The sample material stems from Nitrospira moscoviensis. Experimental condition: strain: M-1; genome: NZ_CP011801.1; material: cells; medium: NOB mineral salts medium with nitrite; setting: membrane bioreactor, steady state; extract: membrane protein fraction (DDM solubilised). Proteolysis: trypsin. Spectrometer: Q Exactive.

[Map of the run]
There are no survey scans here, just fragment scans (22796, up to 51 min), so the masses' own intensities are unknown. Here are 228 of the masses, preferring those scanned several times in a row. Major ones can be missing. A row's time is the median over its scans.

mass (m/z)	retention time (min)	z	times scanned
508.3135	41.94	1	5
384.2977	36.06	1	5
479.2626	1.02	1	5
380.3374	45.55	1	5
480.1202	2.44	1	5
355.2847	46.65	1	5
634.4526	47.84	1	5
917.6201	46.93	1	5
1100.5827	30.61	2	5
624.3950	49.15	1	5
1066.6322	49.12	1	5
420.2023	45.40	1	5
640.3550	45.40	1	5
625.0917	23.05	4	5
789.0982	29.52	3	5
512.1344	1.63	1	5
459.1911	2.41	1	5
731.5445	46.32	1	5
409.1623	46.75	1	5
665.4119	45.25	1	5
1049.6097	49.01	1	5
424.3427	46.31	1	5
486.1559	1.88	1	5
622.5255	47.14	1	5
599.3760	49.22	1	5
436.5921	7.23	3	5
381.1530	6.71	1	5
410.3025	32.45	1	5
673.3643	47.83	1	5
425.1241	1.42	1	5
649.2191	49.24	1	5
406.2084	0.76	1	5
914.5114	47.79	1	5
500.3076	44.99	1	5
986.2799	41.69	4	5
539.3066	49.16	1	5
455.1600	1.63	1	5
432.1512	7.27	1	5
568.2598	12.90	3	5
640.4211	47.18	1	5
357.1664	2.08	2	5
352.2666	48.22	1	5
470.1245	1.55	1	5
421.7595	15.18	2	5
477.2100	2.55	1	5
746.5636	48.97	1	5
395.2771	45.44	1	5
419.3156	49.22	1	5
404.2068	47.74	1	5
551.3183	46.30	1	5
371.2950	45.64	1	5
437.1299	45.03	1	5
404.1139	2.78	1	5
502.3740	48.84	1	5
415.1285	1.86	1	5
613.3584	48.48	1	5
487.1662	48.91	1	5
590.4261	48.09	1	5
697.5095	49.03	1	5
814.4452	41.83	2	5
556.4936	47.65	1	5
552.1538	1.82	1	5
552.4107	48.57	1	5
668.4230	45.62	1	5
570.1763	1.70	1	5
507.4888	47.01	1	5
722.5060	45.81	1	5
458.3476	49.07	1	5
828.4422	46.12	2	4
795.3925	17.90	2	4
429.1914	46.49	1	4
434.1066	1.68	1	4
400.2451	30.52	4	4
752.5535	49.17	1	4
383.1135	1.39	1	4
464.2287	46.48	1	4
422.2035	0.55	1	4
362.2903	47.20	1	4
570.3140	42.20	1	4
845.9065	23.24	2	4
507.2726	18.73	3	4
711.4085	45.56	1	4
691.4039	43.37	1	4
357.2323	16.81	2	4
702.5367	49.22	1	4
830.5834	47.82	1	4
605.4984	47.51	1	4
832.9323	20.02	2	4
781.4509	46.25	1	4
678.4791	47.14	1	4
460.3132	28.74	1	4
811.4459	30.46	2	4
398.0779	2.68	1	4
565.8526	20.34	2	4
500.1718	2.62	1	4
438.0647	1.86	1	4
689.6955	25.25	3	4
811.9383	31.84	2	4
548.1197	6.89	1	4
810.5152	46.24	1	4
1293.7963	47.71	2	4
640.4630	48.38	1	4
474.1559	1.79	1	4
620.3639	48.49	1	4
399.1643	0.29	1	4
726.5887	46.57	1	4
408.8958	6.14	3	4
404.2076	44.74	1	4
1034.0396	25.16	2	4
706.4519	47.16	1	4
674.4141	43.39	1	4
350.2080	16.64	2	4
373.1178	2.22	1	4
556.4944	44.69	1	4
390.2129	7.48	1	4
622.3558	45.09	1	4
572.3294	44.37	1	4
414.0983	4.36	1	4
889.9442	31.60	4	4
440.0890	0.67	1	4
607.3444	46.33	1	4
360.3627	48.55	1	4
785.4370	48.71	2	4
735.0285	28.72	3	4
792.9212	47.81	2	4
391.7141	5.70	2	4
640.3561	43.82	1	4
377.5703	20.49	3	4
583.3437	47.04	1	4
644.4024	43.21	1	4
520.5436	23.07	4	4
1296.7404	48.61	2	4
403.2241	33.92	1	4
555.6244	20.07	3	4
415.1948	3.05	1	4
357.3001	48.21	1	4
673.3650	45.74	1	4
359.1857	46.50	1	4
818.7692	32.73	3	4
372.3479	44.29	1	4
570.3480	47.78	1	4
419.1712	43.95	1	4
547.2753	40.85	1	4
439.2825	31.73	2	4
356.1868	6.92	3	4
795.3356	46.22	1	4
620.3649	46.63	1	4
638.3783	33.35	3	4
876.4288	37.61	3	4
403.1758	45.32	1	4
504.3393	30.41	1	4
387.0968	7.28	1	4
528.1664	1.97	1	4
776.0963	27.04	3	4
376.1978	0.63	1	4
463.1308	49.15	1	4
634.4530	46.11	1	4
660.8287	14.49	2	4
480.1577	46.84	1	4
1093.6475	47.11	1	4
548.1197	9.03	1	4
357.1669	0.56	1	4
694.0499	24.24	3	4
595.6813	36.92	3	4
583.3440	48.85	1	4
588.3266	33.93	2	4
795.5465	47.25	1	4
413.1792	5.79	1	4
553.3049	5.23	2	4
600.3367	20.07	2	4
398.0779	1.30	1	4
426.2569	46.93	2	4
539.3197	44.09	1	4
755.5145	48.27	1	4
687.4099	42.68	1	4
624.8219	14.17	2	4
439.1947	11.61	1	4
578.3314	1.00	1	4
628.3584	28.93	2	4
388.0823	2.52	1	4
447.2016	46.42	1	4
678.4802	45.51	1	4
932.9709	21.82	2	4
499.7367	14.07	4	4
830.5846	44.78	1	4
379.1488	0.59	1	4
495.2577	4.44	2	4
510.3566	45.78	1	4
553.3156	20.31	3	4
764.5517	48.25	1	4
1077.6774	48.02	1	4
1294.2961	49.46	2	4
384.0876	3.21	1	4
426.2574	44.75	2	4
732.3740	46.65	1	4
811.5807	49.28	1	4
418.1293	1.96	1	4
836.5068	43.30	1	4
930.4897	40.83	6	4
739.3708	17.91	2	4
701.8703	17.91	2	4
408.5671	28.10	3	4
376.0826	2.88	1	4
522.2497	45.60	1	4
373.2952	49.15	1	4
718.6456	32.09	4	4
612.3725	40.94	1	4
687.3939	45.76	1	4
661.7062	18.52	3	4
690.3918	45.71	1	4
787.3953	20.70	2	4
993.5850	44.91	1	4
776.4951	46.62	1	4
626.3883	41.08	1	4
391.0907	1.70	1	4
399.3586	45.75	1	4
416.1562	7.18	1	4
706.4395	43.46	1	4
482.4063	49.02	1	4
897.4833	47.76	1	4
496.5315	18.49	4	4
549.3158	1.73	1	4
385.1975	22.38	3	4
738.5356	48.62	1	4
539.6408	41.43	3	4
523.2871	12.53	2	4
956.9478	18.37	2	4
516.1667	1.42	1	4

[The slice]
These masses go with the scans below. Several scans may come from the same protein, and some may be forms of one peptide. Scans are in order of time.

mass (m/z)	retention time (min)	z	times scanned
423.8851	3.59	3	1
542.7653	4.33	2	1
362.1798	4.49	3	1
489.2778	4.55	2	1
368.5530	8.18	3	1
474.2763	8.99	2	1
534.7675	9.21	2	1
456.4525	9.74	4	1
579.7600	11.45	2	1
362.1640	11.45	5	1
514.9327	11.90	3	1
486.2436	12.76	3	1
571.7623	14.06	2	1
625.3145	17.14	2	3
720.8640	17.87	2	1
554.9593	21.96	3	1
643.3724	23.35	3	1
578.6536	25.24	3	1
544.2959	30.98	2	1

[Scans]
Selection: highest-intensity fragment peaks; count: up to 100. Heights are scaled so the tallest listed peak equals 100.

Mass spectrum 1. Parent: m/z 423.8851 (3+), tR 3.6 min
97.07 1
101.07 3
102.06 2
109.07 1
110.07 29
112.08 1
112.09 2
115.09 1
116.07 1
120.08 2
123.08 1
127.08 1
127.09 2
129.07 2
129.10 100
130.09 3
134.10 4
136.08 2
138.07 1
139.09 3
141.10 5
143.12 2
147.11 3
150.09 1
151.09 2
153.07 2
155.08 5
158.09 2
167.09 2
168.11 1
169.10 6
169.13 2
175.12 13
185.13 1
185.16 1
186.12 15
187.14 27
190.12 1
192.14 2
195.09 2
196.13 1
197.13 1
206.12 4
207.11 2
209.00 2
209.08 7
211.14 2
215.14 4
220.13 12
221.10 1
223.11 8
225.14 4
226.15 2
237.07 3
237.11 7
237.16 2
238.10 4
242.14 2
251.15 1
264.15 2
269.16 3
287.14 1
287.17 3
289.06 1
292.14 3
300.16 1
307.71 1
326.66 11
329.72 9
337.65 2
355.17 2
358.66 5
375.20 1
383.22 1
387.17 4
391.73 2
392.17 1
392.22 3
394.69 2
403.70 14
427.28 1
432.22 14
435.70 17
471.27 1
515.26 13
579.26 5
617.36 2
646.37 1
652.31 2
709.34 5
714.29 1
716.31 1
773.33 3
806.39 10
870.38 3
Labelled peaks:
102.06 imm(E)
110.07 imm(H)
112.09 imm(R-NH3)
158.09 y1-NH3
168.11 b2-H2O
169.10 b2-NH3
175.12 y1
186.12 b2
269.16 b3-H2O
287.14 y2-NH3
287.17 b3
292.14 int PGH
326.66 y6-CH4SO^2+
355.17 y7-CH4SO^2+
358.66 y6^2+
375.20 y3
383.22 b4-NH3
387.17 y7^2+
403.70 y8-CH4SO^2+
432.22 y4
435.70 y8^2+
515.26 y5-CH4SO
579.26 y5
652.31 y6-CH4SO
709.34 y7-CH4SO
716.31 y6
806.39 y8-CH4SO
870.38 y8
Shortlist:
  GKTLPGHM[+15.9949]GAER [99%]

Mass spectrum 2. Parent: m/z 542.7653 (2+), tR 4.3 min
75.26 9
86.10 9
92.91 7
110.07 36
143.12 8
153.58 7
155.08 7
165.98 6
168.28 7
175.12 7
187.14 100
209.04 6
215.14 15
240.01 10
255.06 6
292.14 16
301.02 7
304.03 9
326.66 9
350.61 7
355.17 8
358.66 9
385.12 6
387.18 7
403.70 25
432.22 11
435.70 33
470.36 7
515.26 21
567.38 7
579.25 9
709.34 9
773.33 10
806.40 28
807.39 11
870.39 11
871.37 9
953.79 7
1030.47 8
Against scan 1, the neutral mass is about 185.12 Da lighter. Shared peaks include scan 1's y1, y4, y5, y6^2+, y7^2+, y8 and y8^2+.
Labelled peaks:
86.10 imm(L/I)
110.07 imm(H)
155.08 int PG
175.12 y1
187.14 a2
215.14 b2
292.14 int PGH
326.66 y6-CH4SO^2+
355.17 y7-CH4SO^2+
358.66 y6^2+
387.18 y7^2+
403.70 y8-CH4SO^2+
432.22 y4
435.70 y8^2+
515.26 y5-CH4SO
579.25 y5
709.34 y7-CH4SO
773.33 y7
870.39 y8
Shortlist:
  TLPGHM[+15.9949]GAER [99%]

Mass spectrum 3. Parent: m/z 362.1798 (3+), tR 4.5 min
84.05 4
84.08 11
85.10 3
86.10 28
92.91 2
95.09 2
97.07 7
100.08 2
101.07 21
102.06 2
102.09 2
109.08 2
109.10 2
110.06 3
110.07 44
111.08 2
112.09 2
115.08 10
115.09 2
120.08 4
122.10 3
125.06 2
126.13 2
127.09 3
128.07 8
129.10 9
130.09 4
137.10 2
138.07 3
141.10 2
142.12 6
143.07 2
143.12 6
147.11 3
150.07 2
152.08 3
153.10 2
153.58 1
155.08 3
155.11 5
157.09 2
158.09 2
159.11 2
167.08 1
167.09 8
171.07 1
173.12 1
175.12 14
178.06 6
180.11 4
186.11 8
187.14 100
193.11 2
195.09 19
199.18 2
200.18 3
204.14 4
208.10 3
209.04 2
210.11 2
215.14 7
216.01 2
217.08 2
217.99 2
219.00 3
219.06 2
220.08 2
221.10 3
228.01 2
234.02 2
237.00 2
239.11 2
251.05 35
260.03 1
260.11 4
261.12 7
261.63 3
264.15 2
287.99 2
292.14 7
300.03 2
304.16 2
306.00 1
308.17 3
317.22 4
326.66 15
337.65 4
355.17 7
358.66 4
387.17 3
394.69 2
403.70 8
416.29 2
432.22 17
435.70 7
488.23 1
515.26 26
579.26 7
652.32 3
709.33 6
The same neutral mass as scan 2, at another charge and at about the same time. Shared peaks include that scan's b2, y1, y4, y5, y6^2+, y7^2+ and y8^2+.
Labelled peaks:
84.05 imm(E-H2O)
86.10 imm(L/I)
102.06 imm(E)
110.07 imm(H)
112.09 imm(R-NH3)
158.09 y1-NH3
175.12 y1
187.14 a2
215.14 b2
292.14 int PGH
304.16 y2
326.66 y6-CH4SO^2+
355.17 y7-CH4SO^2+
358.66 y6^2+
387.17 y7^2+
403.70 y8-CH4SO^2+
432.22 y4
435.70 y8^2+
515.26 y5-CH4SO
579.26 y5
652.32 y6-CH4SO
709.33 y7-CH4SO
Shortlist:
  TLPGHM[+15.9949]GAER [99%]

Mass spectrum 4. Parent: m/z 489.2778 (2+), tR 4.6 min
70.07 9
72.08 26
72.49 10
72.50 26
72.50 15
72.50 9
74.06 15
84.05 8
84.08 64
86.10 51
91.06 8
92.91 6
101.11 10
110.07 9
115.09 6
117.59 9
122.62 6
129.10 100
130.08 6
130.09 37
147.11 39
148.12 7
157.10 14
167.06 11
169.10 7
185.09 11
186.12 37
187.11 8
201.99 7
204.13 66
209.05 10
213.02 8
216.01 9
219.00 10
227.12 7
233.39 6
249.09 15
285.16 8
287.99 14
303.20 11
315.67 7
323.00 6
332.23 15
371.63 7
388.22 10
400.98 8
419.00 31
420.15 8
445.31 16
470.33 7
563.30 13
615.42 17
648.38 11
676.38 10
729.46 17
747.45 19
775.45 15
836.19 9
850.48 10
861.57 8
Labelled peaks:
74.06 imm(T)
84.08 imm(K-NH3)
86.10 imm(L/I)
101.11 imm(K)
129.10 y1-H2O
130.09 y1-NH3
147.11 y1
185.09 b2-CH4SO
249.09 b2
285.16 int NGL
332.23 y3
420.15 b4
445.31 y4
615.42 y6
729.46 y7
Shortlist:
  M[+15.9949]TNGLLGKK [98%]

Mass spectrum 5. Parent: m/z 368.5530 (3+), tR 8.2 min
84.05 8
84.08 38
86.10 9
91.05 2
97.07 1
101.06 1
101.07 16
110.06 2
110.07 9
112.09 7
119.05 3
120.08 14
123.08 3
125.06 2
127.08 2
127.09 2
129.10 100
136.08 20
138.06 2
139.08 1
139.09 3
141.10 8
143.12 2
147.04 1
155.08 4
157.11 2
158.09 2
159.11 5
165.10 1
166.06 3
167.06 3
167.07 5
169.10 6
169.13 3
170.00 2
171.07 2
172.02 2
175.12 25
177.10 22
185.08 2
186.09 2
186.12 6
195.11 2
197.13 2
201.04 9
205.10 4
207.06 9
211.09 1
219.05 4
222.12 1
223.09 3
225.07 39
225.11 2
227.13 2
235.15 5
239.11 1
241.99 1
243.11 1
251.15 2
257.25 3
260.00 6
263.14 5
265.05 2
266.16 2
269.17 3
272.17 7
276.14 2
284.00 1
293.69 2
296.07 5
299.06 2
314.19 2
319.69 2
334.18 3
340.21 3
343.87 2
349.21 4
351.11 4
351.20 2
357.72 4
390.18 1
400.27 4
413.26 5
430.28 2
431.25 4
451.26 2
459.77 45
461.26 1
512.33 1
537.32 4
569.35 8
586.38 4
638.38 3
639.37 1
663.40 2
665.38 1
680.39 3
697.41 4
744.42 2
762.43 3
Labelled peaks:
84.05 imm(Q-NH3)
84.08 imm(K-NH3)
101.07 imm(Q)
112.09 imm(R-NH3)
120.08 imm(F)
157.11 y1-H2O
158.09 y1-NH3
169.10 b2-NH3
175.12 y1
186.12 b2
293.69 y5^2+
314.19 y2-NH3
349.21 y6-NH3^2+
357.72 y6^2+
390.18 int GFQG
413.26 y3-NH3
431.25 y7^2+
451.26 y8-NH3^2+
459.77 y8^2+
512.33 y4-NH3
569.35 y5-NH3
586.38 y5
697.41 y6-NH3
Shortlist:
  GKGFQGVVRR [99%]
Probably co-isolated: YVAM[+15.9949]GGQITHKPR [z=4] - b2 263.14, y2 272.17, b3 334.18, y3 400.27, y4 537.32, y5 638.38

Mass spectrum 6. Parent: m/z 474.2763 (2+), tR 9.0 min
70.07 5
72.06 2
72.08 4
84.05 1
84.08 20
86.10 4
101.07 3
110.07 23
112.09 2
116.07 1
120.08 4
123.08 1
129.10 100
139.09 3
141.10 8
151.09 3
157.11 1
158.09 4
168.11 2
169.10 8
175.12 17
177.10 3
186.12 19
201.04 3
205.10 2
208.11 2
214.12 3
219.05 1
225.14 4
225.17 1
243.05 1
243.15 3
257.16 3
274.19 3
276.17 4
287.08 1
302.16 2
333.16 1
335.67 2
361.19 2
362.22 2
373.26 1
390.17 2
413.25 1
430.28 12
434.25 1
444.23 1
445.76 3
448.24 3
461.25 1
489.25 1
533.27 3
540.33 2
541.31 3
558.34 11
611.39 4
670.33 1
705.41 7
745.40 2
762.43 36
Relative to scan 5, this peptide measures about 156.10 Da lighter. Shared peaks include that scan's b2 and y1. Shifted by that mass: that scan's y5 to 430.28 (y4 here).
Labelled peaks:
72.08 imm(V)
84.05 imm(Q-NH3)
84.08 imm(K-NH3)
101.07 imm(Q)
112.09 imm(R-NH3)
120.08 imm(F)
157.11 y1-H2O
158.09 y1-NH3
168.11 b2-H2O
169.10 b2-NH3
175.12 y1
186.12 b2
225.14 b3-H2O
243.15 b3
257.16 y2-NH3
274.19 y2
333.16 int GFQ
373.26 y3
413.25 y4-NH3
430.28 y4
445.76 y8^2+
461.25 int KGFQ
541.31 y5-NH3
558.34 y5
705.41 y6
745.40 y7-NH3
762.43 y7
Shortlist:
  GKGFQGVVR [99%]

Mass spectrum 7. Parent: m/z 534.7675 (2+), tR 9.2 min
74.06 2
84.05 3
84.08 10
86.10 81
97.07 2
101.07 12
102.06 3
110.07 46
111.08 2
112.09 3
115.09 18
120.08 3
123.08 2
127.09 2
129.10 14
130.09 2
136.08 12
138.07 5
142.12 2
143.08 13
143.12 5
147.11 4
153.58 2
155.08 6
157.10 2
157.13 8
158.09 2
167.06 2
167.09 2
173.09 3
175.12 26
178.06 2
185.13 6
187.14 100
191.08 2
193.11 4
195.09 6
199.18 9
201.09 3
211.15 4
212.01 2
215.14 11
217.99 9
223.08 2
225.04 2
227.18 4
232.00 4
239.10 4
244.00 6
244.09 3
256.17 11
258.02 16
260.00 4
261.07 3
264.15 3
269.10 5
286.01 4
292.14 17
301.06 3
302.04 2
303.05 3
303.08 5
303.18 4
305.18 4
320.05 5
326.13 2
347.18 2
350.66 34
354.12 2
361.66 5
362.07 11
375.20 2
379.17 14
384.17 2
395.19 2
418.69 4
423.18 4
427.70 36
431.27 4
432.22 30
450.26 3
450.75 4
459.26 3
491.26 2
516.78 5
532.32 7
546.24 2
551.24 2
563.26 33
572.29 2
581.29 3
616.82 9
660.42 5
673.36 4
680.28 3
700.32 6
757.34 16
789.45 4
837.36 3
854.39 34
Against scan 2, this peptide measures about 16.00 Da lighter. Shared peaks include scan 2's b2, y1 and y4. Moved by the same mass, divided by the ion's charge: scan 2's y5 to 563.26, y6^2+ to 350.66, y7 to 757.34, y7^2+ to 379.17, y8 to 854.39.
Labelled peaks:
74.06 a1
84.05 imm(E-H2O)
86.10 imm(L/I)
102.06 imm(E)
110.07 imm(H)
112.09 imm(R-NH3)
127.09 int PG-CO
155.08 int PG
158.09 y1-NH3
167.09 int GH-CO
173.09 int AE-CO
175.12 y1
187.14 a2
195.09 int GH
201.09 int AE
211.15 int LP
215.14 b2
269.10 int HM
292.14 int PGH
326.13 int GHM
350.66 y6^2+
375.20 y3
379.17 y7^2+
418.69 y8-H2O^2+
423.18 int PGHM
427.70 y8^2+
432.22 y4
546.24 y5-NH3
551.24 int PGHMGA
563.26 y5
700.32 y6
757.34 y7
837.36 y8-NH3
854.39 y8
Shortlist:
  TLPGHMGAER [99%]
Probably co-isolated: AALLAEDQEKTKQR [z=3] - b2 143.08, b3 256.17, y2 303.18, y3 431.27, y4 532.32, y5 660.42

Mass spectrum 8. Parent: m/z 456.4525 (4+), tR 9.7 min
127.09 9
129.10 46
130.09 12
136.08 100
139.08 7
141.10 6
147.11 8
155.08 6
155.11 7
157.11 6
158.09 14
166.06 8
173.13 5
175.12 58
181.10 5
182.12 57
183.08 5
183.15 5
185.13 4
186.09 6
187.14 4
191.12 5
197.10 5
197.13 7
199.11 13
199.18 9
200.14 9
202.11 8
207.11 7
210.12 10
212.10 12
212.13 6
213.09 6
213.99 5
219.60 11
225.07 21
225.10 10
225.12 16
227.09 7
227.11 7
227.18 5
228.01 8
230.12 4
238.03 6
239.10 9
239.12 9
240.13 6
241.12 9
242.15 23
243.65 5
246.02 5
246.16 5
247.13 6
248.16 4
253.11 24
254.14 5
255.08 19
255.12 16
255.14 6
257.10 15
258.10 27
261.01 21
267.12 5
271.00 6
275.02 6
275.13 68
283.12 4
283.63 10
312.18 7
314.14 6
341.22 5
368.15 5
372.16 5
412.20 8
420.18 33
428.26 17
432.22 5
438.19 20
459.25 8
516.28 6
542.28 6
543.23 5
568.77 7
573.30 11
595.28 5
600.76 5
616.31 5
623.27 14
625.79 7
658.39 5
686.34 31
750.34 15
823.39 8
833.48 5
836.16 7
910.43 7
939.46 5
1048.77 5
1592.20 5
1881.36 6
Labelled peaks:
136.08 imm(Y)
157.11 y1-H2O
158.09 y1-NH3
175.12 y1
186.09 int AGG
212.10 int GGP
219.60 b3^2+
247.13 a2
255.12 b4^2+
275.13 b2
283.63 b5^2+
312.18 y2
314.14 int PES
420.18 b3-H2O
438.19 b3
459.25 y3
542.28 y4-CH4SO
543.23 y9-H2O^2+
568.77 y10-CH4SO^2+
600.76 y10^2+
623.27 b6
686.34 y6-CH4SO
750.34 y6
910.43 y8-CH4SO
Shortlist:
  HHYAGGPESHGSM[+15.9949]FHR [99%]

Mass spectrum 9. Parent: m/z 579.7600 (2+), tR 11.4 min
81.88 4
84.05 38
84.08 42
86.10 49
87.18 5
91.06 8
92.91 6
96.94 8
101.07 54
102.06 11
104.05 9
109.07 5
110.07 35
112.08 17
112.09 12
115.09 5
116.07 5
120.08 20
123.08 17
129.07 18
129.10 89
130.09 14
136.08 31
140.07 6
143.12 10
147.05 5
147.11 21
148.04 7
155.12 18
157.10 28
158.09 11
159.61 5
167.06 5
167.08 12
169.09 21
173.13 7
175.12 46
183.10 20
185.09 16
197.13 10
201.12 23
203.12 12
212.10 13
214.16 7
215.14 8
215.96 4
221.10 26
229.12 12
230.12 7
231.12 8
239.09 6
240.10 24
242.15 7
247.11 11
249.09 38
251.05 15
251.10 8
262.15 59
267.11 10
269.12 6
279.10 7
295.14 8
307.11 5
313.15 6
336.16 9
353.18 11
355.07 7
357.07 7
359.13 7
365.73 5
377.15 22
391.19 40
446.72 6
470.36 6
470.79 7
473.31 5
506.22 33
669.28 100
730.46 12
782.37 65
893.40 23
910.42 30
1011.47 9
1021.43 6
Labelled peaks:
84.05 imm(E-H2O)
86.10 imm(L/I)
101.07 imm(Q)
102.06 imm(E)
104.05 imm(M)
112.09 imm(R-NH3)
136.08 imm(Y)
158.09 y1-NH3
175.12 y1
185.09 b2-CH4SO
212.10 int TQ-H2O
214.16 int QI-CO
221.10 a2
230.12 int TQ
242.15 int QI
249.09 b2
251.10 int YD-CO
262.15 y2
279.10 int YD
313.15 b3-CH4SO
359.13 b3-H2O
377.15 b3
391.19 y3
446.72 y7-H2O^2+
506.22 y4
669.28 y5
782.37 y6
893.40 y7-NH3
910.42 y7
1011.47 y8
Shortlist:
  M[+15.9949]TQIYDESR [99%]

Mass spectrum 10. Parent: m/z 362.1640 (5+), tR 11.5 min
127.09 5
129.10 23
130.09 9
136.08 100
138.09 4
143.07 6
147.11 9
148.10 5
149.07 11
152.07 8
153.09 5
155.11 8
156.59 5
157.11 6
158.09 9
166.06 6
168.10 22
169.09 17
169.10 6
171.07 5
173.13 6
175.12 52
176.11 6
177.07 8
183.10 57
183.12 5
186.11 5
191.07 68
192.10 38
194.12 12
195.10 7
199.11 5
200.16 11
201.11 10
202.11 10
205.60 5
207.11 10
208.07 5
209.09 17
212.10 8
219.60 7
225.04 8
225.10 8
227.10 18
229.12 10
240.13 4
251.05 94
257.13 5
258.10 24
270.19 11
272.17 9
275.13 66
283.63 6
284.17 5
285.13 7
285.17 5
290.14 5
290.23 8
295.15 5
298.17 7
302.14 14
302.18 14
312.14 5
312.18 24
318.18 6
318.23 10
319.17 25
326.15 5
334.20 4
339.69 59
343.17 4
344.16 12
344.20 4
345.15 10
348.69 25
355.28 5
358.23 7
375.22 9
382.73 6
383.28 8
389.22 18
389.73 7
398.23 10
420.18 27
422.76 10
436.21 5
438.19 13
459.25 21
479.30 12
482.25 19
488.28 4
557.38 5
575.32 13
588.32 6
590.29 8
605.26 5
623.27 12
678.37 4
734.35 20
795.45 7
Relative to scan 8, the neutral mass is about 16.00 Da lighter. The peaks in common include scan 8's b2, b3, b3^2+, b5^2+, b6, y1, y2 and y3. Shifted by that mass: scan 8's y6 to 734.35.
Labelled peaks:
136.08 imm(Y)
156.59 y2^2+
157.11 y1-H2O
158.09 y1-NH3
175.12 y1
212.10 int GGP
219.60 b3^2+
275.13 b2
283.63 b5^2+
295.15 y2-NH3
312.18 y2
420.18 b3-H2O
436.21 y7^2+
438.19 b3
459.25 y3
590.29 y4
605.26 b6-H2O
623.27 b6
734.35 y6
Shortlist:
  HHYAGGPESHGSMFHR [99%]

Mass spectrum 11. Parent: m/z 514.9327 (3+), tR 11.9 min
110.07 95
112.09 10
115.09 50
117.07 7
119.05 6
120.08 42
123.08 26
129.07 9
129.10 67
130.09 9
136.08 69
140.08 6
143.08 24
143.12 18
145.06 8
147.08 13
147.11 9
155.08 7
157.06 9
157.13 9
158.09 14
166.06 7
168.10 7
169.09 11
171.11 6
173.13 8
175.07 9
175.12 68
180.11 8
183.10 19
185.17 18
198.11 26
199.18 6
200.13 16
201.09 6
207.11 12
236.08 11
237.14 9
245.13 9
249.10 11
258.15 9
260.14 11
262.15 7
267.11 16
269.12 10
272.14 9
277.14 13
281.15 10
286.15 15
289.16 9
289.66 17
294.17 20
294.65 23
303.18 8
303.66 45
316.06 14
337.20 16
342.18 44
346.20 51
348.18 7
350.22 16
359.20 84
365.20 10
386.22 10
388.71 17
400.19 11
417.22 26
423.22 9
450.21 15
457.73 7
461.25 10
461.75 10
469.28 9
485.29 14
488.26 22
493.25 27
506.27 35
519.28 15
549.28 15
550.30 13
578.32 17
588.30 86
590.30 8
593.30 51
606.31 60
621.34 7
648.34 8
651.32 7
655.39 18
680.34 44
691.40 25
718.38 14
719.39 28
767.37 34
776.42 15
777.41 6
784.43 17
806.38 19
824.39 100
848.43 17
Labelled peaks:
110.07 imm(H)
112.09 imm(R-NH3)
117.07 int GS-CO
120.08 imm(F)
143.12 int IG-CO
145.06 int GS
147.08 int SS-CO
155.08 int PG
157.06 int SS-H2O
158.09 y1-NH3
171.11 int IG
175.07 int SS
175.12 y1
180.11 y3^2+
245.13 y2-NH3
258.15 int GSI
260.14 b5^2+
262.15 y2
277.14 b2-NH3
294.17 b2
294.65 b6-H2O^2+
303.66 b6^2+
342.18 y3-NH3
348.18 b3-NH3
359.20 y3
365.20 b3
388.71 b8^2+
423.22 b9-H2O^2+
488.26 y4-H2O
506.27 y4
519.28 b5
578.32 a6
588.30 b6-H2O
593.30 y5
606.31 b6
680.34 y6
691.40 a7
719.39 b7
767.37 y7
776.42 b8
806.38 y8-H2O
824.39 y8
Shortlist:
  HRAPGSIGSSSFPSR [99%]

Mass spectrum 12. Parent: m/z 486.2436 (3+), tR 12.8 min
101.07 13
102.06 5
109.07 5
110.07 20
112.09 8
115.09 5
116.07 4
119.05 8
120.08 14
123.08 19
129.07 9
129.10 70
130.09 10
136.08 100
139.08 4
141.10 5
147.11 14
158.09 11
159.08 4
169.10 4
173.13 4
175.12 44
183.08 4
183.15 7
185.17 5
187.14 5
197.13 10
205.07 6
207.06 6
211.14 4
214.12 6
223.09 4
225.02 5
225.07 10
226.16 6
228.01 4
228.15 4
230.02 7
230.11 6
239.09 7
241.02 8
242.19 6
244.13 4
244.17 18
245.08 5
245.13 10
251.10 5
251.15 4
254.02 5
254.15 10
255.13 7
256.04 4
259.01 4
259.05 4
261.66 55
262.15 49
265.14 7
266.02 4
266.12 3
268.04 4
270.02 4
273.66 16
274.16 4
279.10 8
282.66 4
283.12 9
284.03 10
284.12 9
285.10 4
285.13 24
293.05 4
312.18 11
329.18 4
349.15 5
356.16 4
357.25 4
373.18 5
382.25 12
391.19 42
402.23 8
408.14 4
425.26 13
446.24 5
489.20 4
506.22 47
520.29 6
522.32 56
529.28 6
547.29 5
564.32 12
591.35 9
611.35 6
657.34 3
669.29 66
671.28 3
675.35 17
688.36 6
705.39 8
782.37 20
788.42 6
Compared with scan 9, this peptide measures about 298.20 Da heavier. The peaks in common include scan 9's y1, y2, y3, y4, y5 and y6. Shifted by that mass: scan 9's b2 to 547.29 (b5 here), b3 to 675.35 (b6 here).
Labelled peaks:
101.07 imm(Q)
102.06 imm(E)
112.09 imm(R-NH3)
136.08 imm(Y)
141.10 b3-H2O^2+
158.09 y1-NH3
175.12 y1
242.19 b2
245.13 y2-NH3
262.15 y2
265.14 b5-H2O^2+
329.18 b6-H2O^2+
373.18 y3-H2O
382.25 b4-CH4SO
391.19 y3
408.14 int YDE
446.24 b4
489.20 y4-NH3
506.22 y4
529.28 b5-H2O
547.29 b5
611.35 b6-CH4SO
657.34 b6-H2O
669.29 y5
675.35 b6
782.37 y6
Shortlist:
  KLGM[+15.9949]TQIYDESR [99%]

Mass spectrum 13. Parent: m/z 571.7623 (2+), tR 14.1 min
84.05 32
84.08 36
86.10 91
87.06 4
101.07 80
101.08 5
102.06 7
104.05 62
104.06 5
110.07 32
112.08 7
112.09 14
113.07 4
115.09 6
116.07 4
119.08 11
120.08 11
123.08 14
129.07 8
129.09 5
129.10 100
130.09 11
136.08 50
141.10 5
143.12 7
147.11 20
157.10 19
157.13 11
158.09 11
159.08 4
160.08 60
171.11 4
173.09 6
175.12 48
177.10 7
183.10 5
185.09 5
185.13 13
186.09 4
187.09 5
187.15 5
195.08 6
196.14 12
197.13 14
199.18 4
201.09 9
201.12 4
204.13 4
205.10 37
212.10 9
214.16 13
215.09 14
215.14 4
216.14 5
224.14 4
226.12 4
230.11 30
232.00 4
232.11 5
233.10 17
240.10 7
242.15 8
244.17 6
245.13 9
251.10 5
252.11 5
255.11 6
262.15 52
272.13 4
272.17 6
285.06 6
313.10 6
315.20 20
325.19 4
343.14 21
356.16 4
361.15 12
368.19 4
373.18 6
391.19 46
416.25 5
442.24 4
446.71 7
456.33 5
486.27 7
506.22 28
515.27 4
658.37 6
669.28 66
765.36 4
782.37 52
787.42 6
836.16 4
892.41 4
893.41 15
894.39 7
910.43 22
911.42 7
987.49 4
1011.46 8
Relative to scan 9, this peptide measures about 16.00 Da lighter. The peaks in common include that scan's y1, y2, y3, y4, y5, y6 and y7. Moved by the same mass: that scan's b2 to 233.10, b3 to 361.15.
Labelled peaks:
84.05 imm(E-H2O)
86.10 imm(L/I)
101.07 imm(Q)
102.06 imm(E)
104.05 imm(M)
112.09 imm(R-NH3)
136.08 imm(Y)
158.09 y1-NH3
175.12 y1
205.10 a2
212.10 int TQ-H2O
214.16 int QI-CO
215.09 b2-H2O
230.11 int TQ
233.10 b2
242.15 int QI
245.13 y2-NH3
262.15 y2
343.14 b3-H2O
361.15 b3
373.18 y3-H2O
391.19 y3
446.71 y7-H2O^2+
506.22 y4
669.28 y5
782.37 y6
892.41 y7-H2O
893.41 y7-NH3
910.43 y7
Shortlist:
  MTQIYDESR [99%]

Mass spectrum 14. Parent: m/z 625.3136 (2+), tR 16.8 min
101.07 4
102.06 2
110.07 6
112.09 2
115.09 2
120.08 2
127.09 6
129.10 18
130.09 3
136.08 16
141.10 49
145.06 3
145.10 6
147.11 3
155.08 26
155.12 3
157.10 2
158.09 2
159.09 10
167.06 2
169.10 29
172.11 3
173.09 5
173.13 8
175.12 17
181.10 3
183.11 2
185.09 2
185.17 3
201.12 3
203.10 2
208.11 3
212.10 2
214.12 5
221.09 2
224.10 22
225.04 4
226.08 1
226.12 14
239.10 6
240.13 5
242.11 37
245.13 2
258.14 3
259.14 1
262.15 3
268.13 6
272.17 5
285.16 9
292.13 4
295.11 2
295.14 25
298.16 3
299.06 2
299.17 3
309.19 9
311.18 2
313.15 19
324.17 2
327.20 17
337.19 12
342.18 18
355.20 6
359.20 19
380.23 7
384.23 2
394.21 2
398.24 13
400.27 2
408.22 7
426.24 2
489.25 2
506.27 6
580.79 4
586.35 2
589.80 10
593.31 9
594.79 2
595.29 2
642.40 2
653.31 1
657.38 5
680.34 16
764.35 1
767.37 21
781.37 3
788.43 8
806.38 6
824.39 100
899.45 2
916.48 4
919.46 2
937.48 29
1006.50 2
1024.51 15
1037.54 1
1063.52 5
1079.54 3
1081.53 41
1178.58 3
Against scan 11, this peptide measures about 293.16 Da lighter. Shared peaks include that scan's y1, y2, y3, y4, y5, y6, y7 and y8. Moved by the same mass: that scan's b5 to 226.12 (b3 here), b6 to 313.15 (b4 here), b7 to 426.24 (b5 here).
Labelled peaks:
112.09 imm(R-NH3)
120.08 imm(F)
127.09 int PG-CO
141.10 a2
145.06 int GS
155.08 int PG
157.10 int PS-CO
158.09 y1-NH3
169.10 b2
173.13 int SI-CO
175.12 y1
183.11 int SI-H2O
185.09 int PS
201.12 int SI
208.11 b3-H2O
224.10 int PGS-H2O
226.12 b3
240.13 int GSI-H2O
242.11 int PGS
245.13 y2-NH3
258.14 int GSI
262.15 y2
285.16 a4
295.14 b4-H2O
313.15 b4
342.18 y3-NH3
355.20 int PGSI
359.20 y3
398.24 a5
408.22 b5-H2O
426.24 b5
489.25 y4-NH3
506.27 y4
580.79 y12-H2O^2+
589.80 y12^2+
593.31 y5
680.34 y6
767.37 y7
806.38 y8-H2O
824.39 y8
919.46 y9-H2O
937.48 y9
1006.50 y10-H2O
1024.51 y10
1063.52 y11-H2O
1081.53 y11
1178.58 y12
Shortlist:
  APGSIGSSSFPSR [99%]

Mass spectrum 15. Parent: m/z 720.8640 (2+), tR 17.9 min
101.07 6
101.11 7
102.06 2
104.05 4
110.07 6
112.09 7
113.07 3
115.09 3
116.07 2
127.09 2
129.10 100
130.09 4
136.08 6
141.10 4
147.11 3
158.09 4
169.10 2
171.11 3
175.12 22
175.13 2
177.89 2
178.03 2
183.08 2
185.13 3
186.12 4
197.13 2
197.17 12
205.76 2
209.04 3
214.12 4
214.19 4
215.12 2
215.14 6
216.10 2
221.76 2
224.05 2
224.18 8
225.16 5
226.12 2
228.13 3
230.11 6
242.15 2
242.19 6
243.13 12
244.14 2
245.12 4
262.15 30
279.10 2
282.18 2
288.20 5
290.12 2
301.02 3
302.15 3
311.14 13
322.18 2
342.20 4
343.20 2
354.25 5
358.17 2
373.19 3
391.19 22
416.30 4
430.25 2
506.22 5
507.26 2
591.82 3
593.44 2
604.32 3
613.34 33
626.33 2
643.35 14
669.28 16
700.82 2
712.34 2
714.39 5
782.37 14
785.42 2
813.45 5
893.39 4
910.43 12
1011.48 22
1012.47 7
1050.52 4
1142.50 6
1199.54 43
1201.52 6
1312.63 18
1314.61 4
Against scan 12, the neutral mass is about 16.00 Da lighter. Shared peaks include scan 12's b2, y1, y2, y3, y4, y5 and y6. Moved by the same mass: that scan's b4 to 430.25.
Labelled peaks:
101.07 imm(Q)
101.11 a1
102.06 imm(E)
104.05 imm(M)
112.09 imm(R-NH3)
136.08 imm(Y)
158.09 y1-NH3
171.11 int LG
175.12 y1
214.19 a2
224.18 b2-H2O
225.16 b2-NH3
230.11 int TQ
242.19 b2
244.14 y2-H2O
245.12 y2-NH3
262.15 y2
279.10 int YD
282.18 b3-NH3
290.12 int GMT
302.15 int LGM
373.19 y3-H2O
391.19 y3
430.25 b4
506.22 y4
669.28 y5
782.37 y6
893.39 y7-NH3
910.43 y7
1011.48 y8
1199.54 y10
1312.63 y11
Shortlist:
  KLGMTQIYDESR [99%]

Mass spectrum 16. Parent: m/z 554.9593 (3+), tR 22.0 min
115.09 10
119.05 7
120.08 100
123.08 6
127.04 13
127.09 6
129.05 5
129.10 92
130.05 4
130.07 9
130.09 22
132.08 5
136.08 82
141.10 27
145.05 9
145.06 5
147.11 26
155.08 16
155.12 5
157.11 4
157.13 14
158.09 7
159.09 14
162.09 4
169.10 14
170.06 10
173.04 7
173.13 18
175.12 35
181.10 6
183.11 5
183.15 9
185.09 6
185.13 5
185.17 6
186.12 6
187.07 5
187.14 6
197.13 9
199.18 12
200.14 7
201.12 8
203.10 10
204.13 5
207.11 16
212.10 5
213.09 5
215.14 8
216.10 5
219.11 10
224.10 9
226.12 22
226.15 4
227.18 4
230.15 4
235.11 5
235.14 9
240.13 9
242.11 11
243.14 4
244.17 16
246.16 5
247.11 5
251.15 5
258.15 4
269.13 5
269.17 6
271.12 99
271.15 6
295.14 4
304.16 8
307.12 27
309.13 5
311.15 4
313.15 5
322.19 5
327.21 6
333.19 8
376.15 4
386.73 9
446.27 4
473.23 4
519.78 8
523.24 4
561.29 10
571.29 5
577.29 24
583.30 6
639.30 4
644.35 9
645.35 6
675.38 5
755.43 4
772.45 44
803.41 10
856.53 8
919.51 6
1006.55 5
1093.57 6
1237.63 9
Against scan 14, the neutral mass is about 413.24 Da heavier. Shared peaks include scan 14's b2, b3 and b4. Shifted by that mass: scan 14's y2 to 675.38 (y5 here), y3 to 772.45 (y6 here), y4 to 919.51 (y7 here), y5 to 1006.55 (y8 here), y6 to 1093.57 (y9 here).
Labelled peaks:
120.08 imm(F)
129.10 y1-H2O
130.09 y1-NH3
141.10 a2
147.11 y1
159.09 imm(W)
169.10 b2
224.10 int PGS-H2O
226.12 b3
240.13 int GSI-H2O
242.11 int PGS
258.15 int GSI
295.14 b4-H2O
313.15 b4
333.19 y2
386.73 y6^2+
675.38 y5
755.43 y6-NH3
772.45 y6
919.51 y7
1006.55 y8
1093.57 y9
1237.63 y11
Shortlist:
  APGSIGSSSFPSRVWK [99%]

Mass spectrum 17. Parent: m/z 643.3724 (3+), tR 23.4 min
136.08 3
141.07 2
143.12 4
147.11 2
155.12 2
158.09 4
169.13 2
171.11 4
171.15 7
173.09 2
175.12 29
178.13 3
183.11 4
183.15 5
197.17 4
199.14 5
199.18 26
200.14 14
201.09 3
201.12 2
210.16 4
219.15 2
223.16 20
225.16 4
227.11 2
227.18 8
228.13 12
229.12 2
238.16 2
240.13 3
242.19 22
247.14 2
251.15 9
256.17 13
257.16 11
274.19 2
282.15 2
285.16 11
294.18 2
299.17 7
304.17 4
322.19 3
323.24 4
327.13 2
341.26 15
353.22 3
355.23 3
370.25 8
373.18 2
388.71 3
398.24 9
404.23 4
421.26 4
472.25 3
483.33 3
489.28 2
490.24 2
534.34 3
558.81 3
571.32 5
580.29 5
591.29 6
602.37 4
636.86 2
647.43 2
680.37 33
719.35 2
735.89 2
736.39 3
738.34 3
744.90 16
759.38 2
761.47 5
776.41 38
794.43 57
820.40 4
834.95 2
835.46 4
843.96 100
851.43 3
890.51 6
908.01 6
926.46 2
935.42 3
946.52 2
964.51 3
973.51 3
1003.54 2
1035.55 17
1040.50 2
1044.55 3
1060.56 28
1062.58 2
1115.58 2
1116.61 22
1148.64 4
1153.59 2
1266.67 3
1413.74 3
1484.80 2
Labelled peaks:
158.09 y1-NH3
171.15 int VV-CO
175.12 y1
199.14 int VV
200.14 int NL-CO
201.12 int VE-CO
219.15 int FV-CO
225.16 b2-NH3
228.13 int NL
229.12 int VE
242.19 b2
247.14 int FV
257.16 y2-NH3
274.19 y2
323.24 b3-H2O
341.26 b3
373.18 int ESR
398.24 b7-NH3^2+
404.23 y3-NH3
421.26 y3
472.25 int VESR
534.34 y4
558.81 y9^2+
636.86 y10^2+
647.43 y5
680.37 y11^2+
735.89 y12-H2O^2+
736.39 y12-H2O^2+ isotope
744.90 y12^2+
761.47 y6
794.43 y13^2+
834.95 y14-H2O^2+
835.46 y14-NH3^2+
843.96 y14^2+
890.51 y7
908.01 y15^2+
1116.61 y9
Shortlist:
  LKVVESRPEENLLFVR [99%]
Probably co-isolated: IIGGGLPVGAYGGR [z=2] - b2 227.18, y6 580.29, y8 776.41, y10 946.52, y11 1003.54, y12 1060.56

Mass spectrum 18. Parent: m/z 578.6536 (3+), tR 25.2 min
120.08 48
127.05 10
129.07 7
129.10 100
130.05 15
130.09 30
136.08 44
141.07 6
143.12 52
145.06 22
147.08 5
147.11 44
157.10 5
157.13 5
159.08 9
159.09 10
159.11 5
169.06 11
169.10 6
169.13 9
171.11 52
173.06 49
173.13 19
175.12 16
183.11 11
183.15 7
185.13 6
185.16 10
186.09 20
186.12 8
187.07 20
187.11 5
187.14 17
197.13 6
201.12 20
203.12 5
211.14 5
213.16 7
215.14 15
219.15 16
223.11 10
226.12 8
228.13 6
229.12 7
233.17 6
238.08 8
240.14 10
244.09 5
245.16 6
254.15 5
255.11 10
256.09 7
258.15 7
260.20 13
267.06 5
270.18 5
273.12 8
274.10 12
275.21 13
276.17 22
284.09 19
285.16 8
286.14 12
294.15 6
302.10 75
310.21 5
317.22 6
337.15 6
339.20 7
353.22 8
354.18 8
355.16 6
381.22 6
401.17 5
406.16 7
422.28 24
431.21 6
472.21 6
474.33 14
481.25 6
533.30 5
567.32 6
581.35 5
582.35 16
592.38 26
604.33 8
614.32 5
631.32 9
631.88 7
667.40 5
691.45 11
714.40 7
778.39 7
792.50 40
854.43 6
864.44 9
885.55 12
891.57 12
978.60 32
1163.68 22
Labelled peaks:
120.08 imm(F)
129.10 y1-H2O
130.09 y1-NH3
145.06 a2
147.11 y1
173.06 b2
228.13 int AVG
240.14 int TVG-H2O
255.11 int GQS-H2O
258.15 int TVG
270.18 int VAV
273.12 int GQS
274.10 a3
275.21 y2
284.09 b3-H2O
285.16 int VGQ
286.14 int GEV
302.10 b3
401.17 b4
422.28 y3
472.21 b5
582.35 y11^2+
592.38 y5
631.88 y12^2+
667.40 y13^2+
691.45 y6
792.50 y7
891.57 y8
978.60 y9
1163.68 y11
Shortlist:
  DGEVAVGQSVTVGIFKK [99%]

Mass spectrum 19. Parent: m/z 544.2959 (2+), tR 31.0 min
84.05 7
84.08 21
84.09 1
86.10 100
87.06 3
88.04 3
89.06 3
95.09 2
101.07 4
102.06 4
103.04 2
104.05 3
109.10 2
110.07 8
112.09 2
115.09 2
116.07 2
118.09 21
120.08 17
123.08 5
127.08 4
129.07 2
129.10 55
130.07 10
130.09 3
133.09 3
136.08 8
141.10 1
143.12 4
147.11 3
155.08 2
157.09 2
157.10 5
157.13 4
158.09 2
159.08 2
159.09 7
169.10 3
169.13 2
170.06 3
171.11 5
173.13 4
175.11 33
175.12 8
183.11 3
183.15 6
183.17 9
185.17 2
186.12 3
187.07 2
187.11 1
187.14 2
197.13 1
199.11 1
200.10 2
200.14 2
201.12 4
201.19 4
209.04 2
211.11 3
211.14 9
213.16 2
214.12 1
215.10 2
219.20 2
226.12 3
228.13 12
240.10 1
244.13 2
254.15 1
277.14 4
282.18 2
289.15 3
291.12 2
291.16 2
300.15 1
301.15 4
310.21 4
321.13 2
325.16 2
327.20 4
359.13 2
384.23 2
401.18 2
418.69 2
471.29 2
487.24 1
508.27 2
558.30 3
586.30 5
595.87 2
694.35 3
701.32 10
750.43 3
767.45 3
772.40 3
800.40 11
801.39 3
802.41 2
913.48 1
Labelled peaks:
84.08 imm(K-NH3)
86.10 imm(L/I)
88.04 imm(D)
118.09 y1
157.10 y2-H2O
159.09 imm(W)
169.10 b2-NH3
175.11 y2
186.12 b2
301.15 b3
359.13 int GDW
487.24 b4
558.30 a5
586.30 b5
701.32 b6
800.40 b7
913.48 b8
Shortlist:
  KGDWVDVIGV [99%]

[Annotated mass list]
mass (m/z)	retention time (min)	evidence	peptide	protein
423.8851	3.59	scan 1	GKTLPGHM[+15.9949]GAER	rplC
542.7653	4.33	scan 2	TLPGHM[+15.9949]GAER	rplC
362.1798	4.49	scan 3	TLPGHM[+15.9949]GAER	rplC
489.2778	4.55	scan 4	M[+15.9949]TNGLLGKK	rplC
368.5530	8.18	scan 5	GKGFQGVVRR	rplC
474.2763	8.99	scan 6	GKGFQGVVR	rplC
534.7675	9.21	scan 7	TLPGHMGAER	rplC
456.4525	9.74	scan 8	HHYAGGPESHGSM[+15.9949]FHR	rplC
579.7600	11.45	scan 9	M[+15.9949]TQIYDESR	rplC
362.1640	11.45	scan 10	HHYAGGPESHGSMFHR	rplC
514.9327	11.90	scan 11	HRAPGSIGSSSFPSR	rplC
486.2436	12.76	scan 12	KLGM[+15.9949]TQIYDESR	rplC
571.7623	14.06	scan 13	MTQIYDESR	rplC
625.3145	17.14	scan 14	APGSIGSSSFPSR	rplC
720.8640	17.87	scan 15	KLGMTQIYDESR	rplC
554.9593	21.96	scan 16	APGSIGSSSFPSRVWK	rplC
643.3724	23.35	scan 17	LKVVESRPEENLLFVR	rplC
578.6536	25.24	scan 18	DGEVAVGQSVTVGIFKK	rplC
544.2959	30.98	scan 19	KGDWVDVIGV	rplC

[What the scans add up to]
- Scans 1, 2, 3, 4, 5, 6, 7, 8, 9, 10, 11, 12, 13, 14, 15, 16, 17, 18 and 19: 14 peptides of Large ribosomal subunit protein uL3 (rplC, A0A0K2G9U3). These scans cover residues 1-20, 85-110, 113-166 and 172-187 of its 206 residues.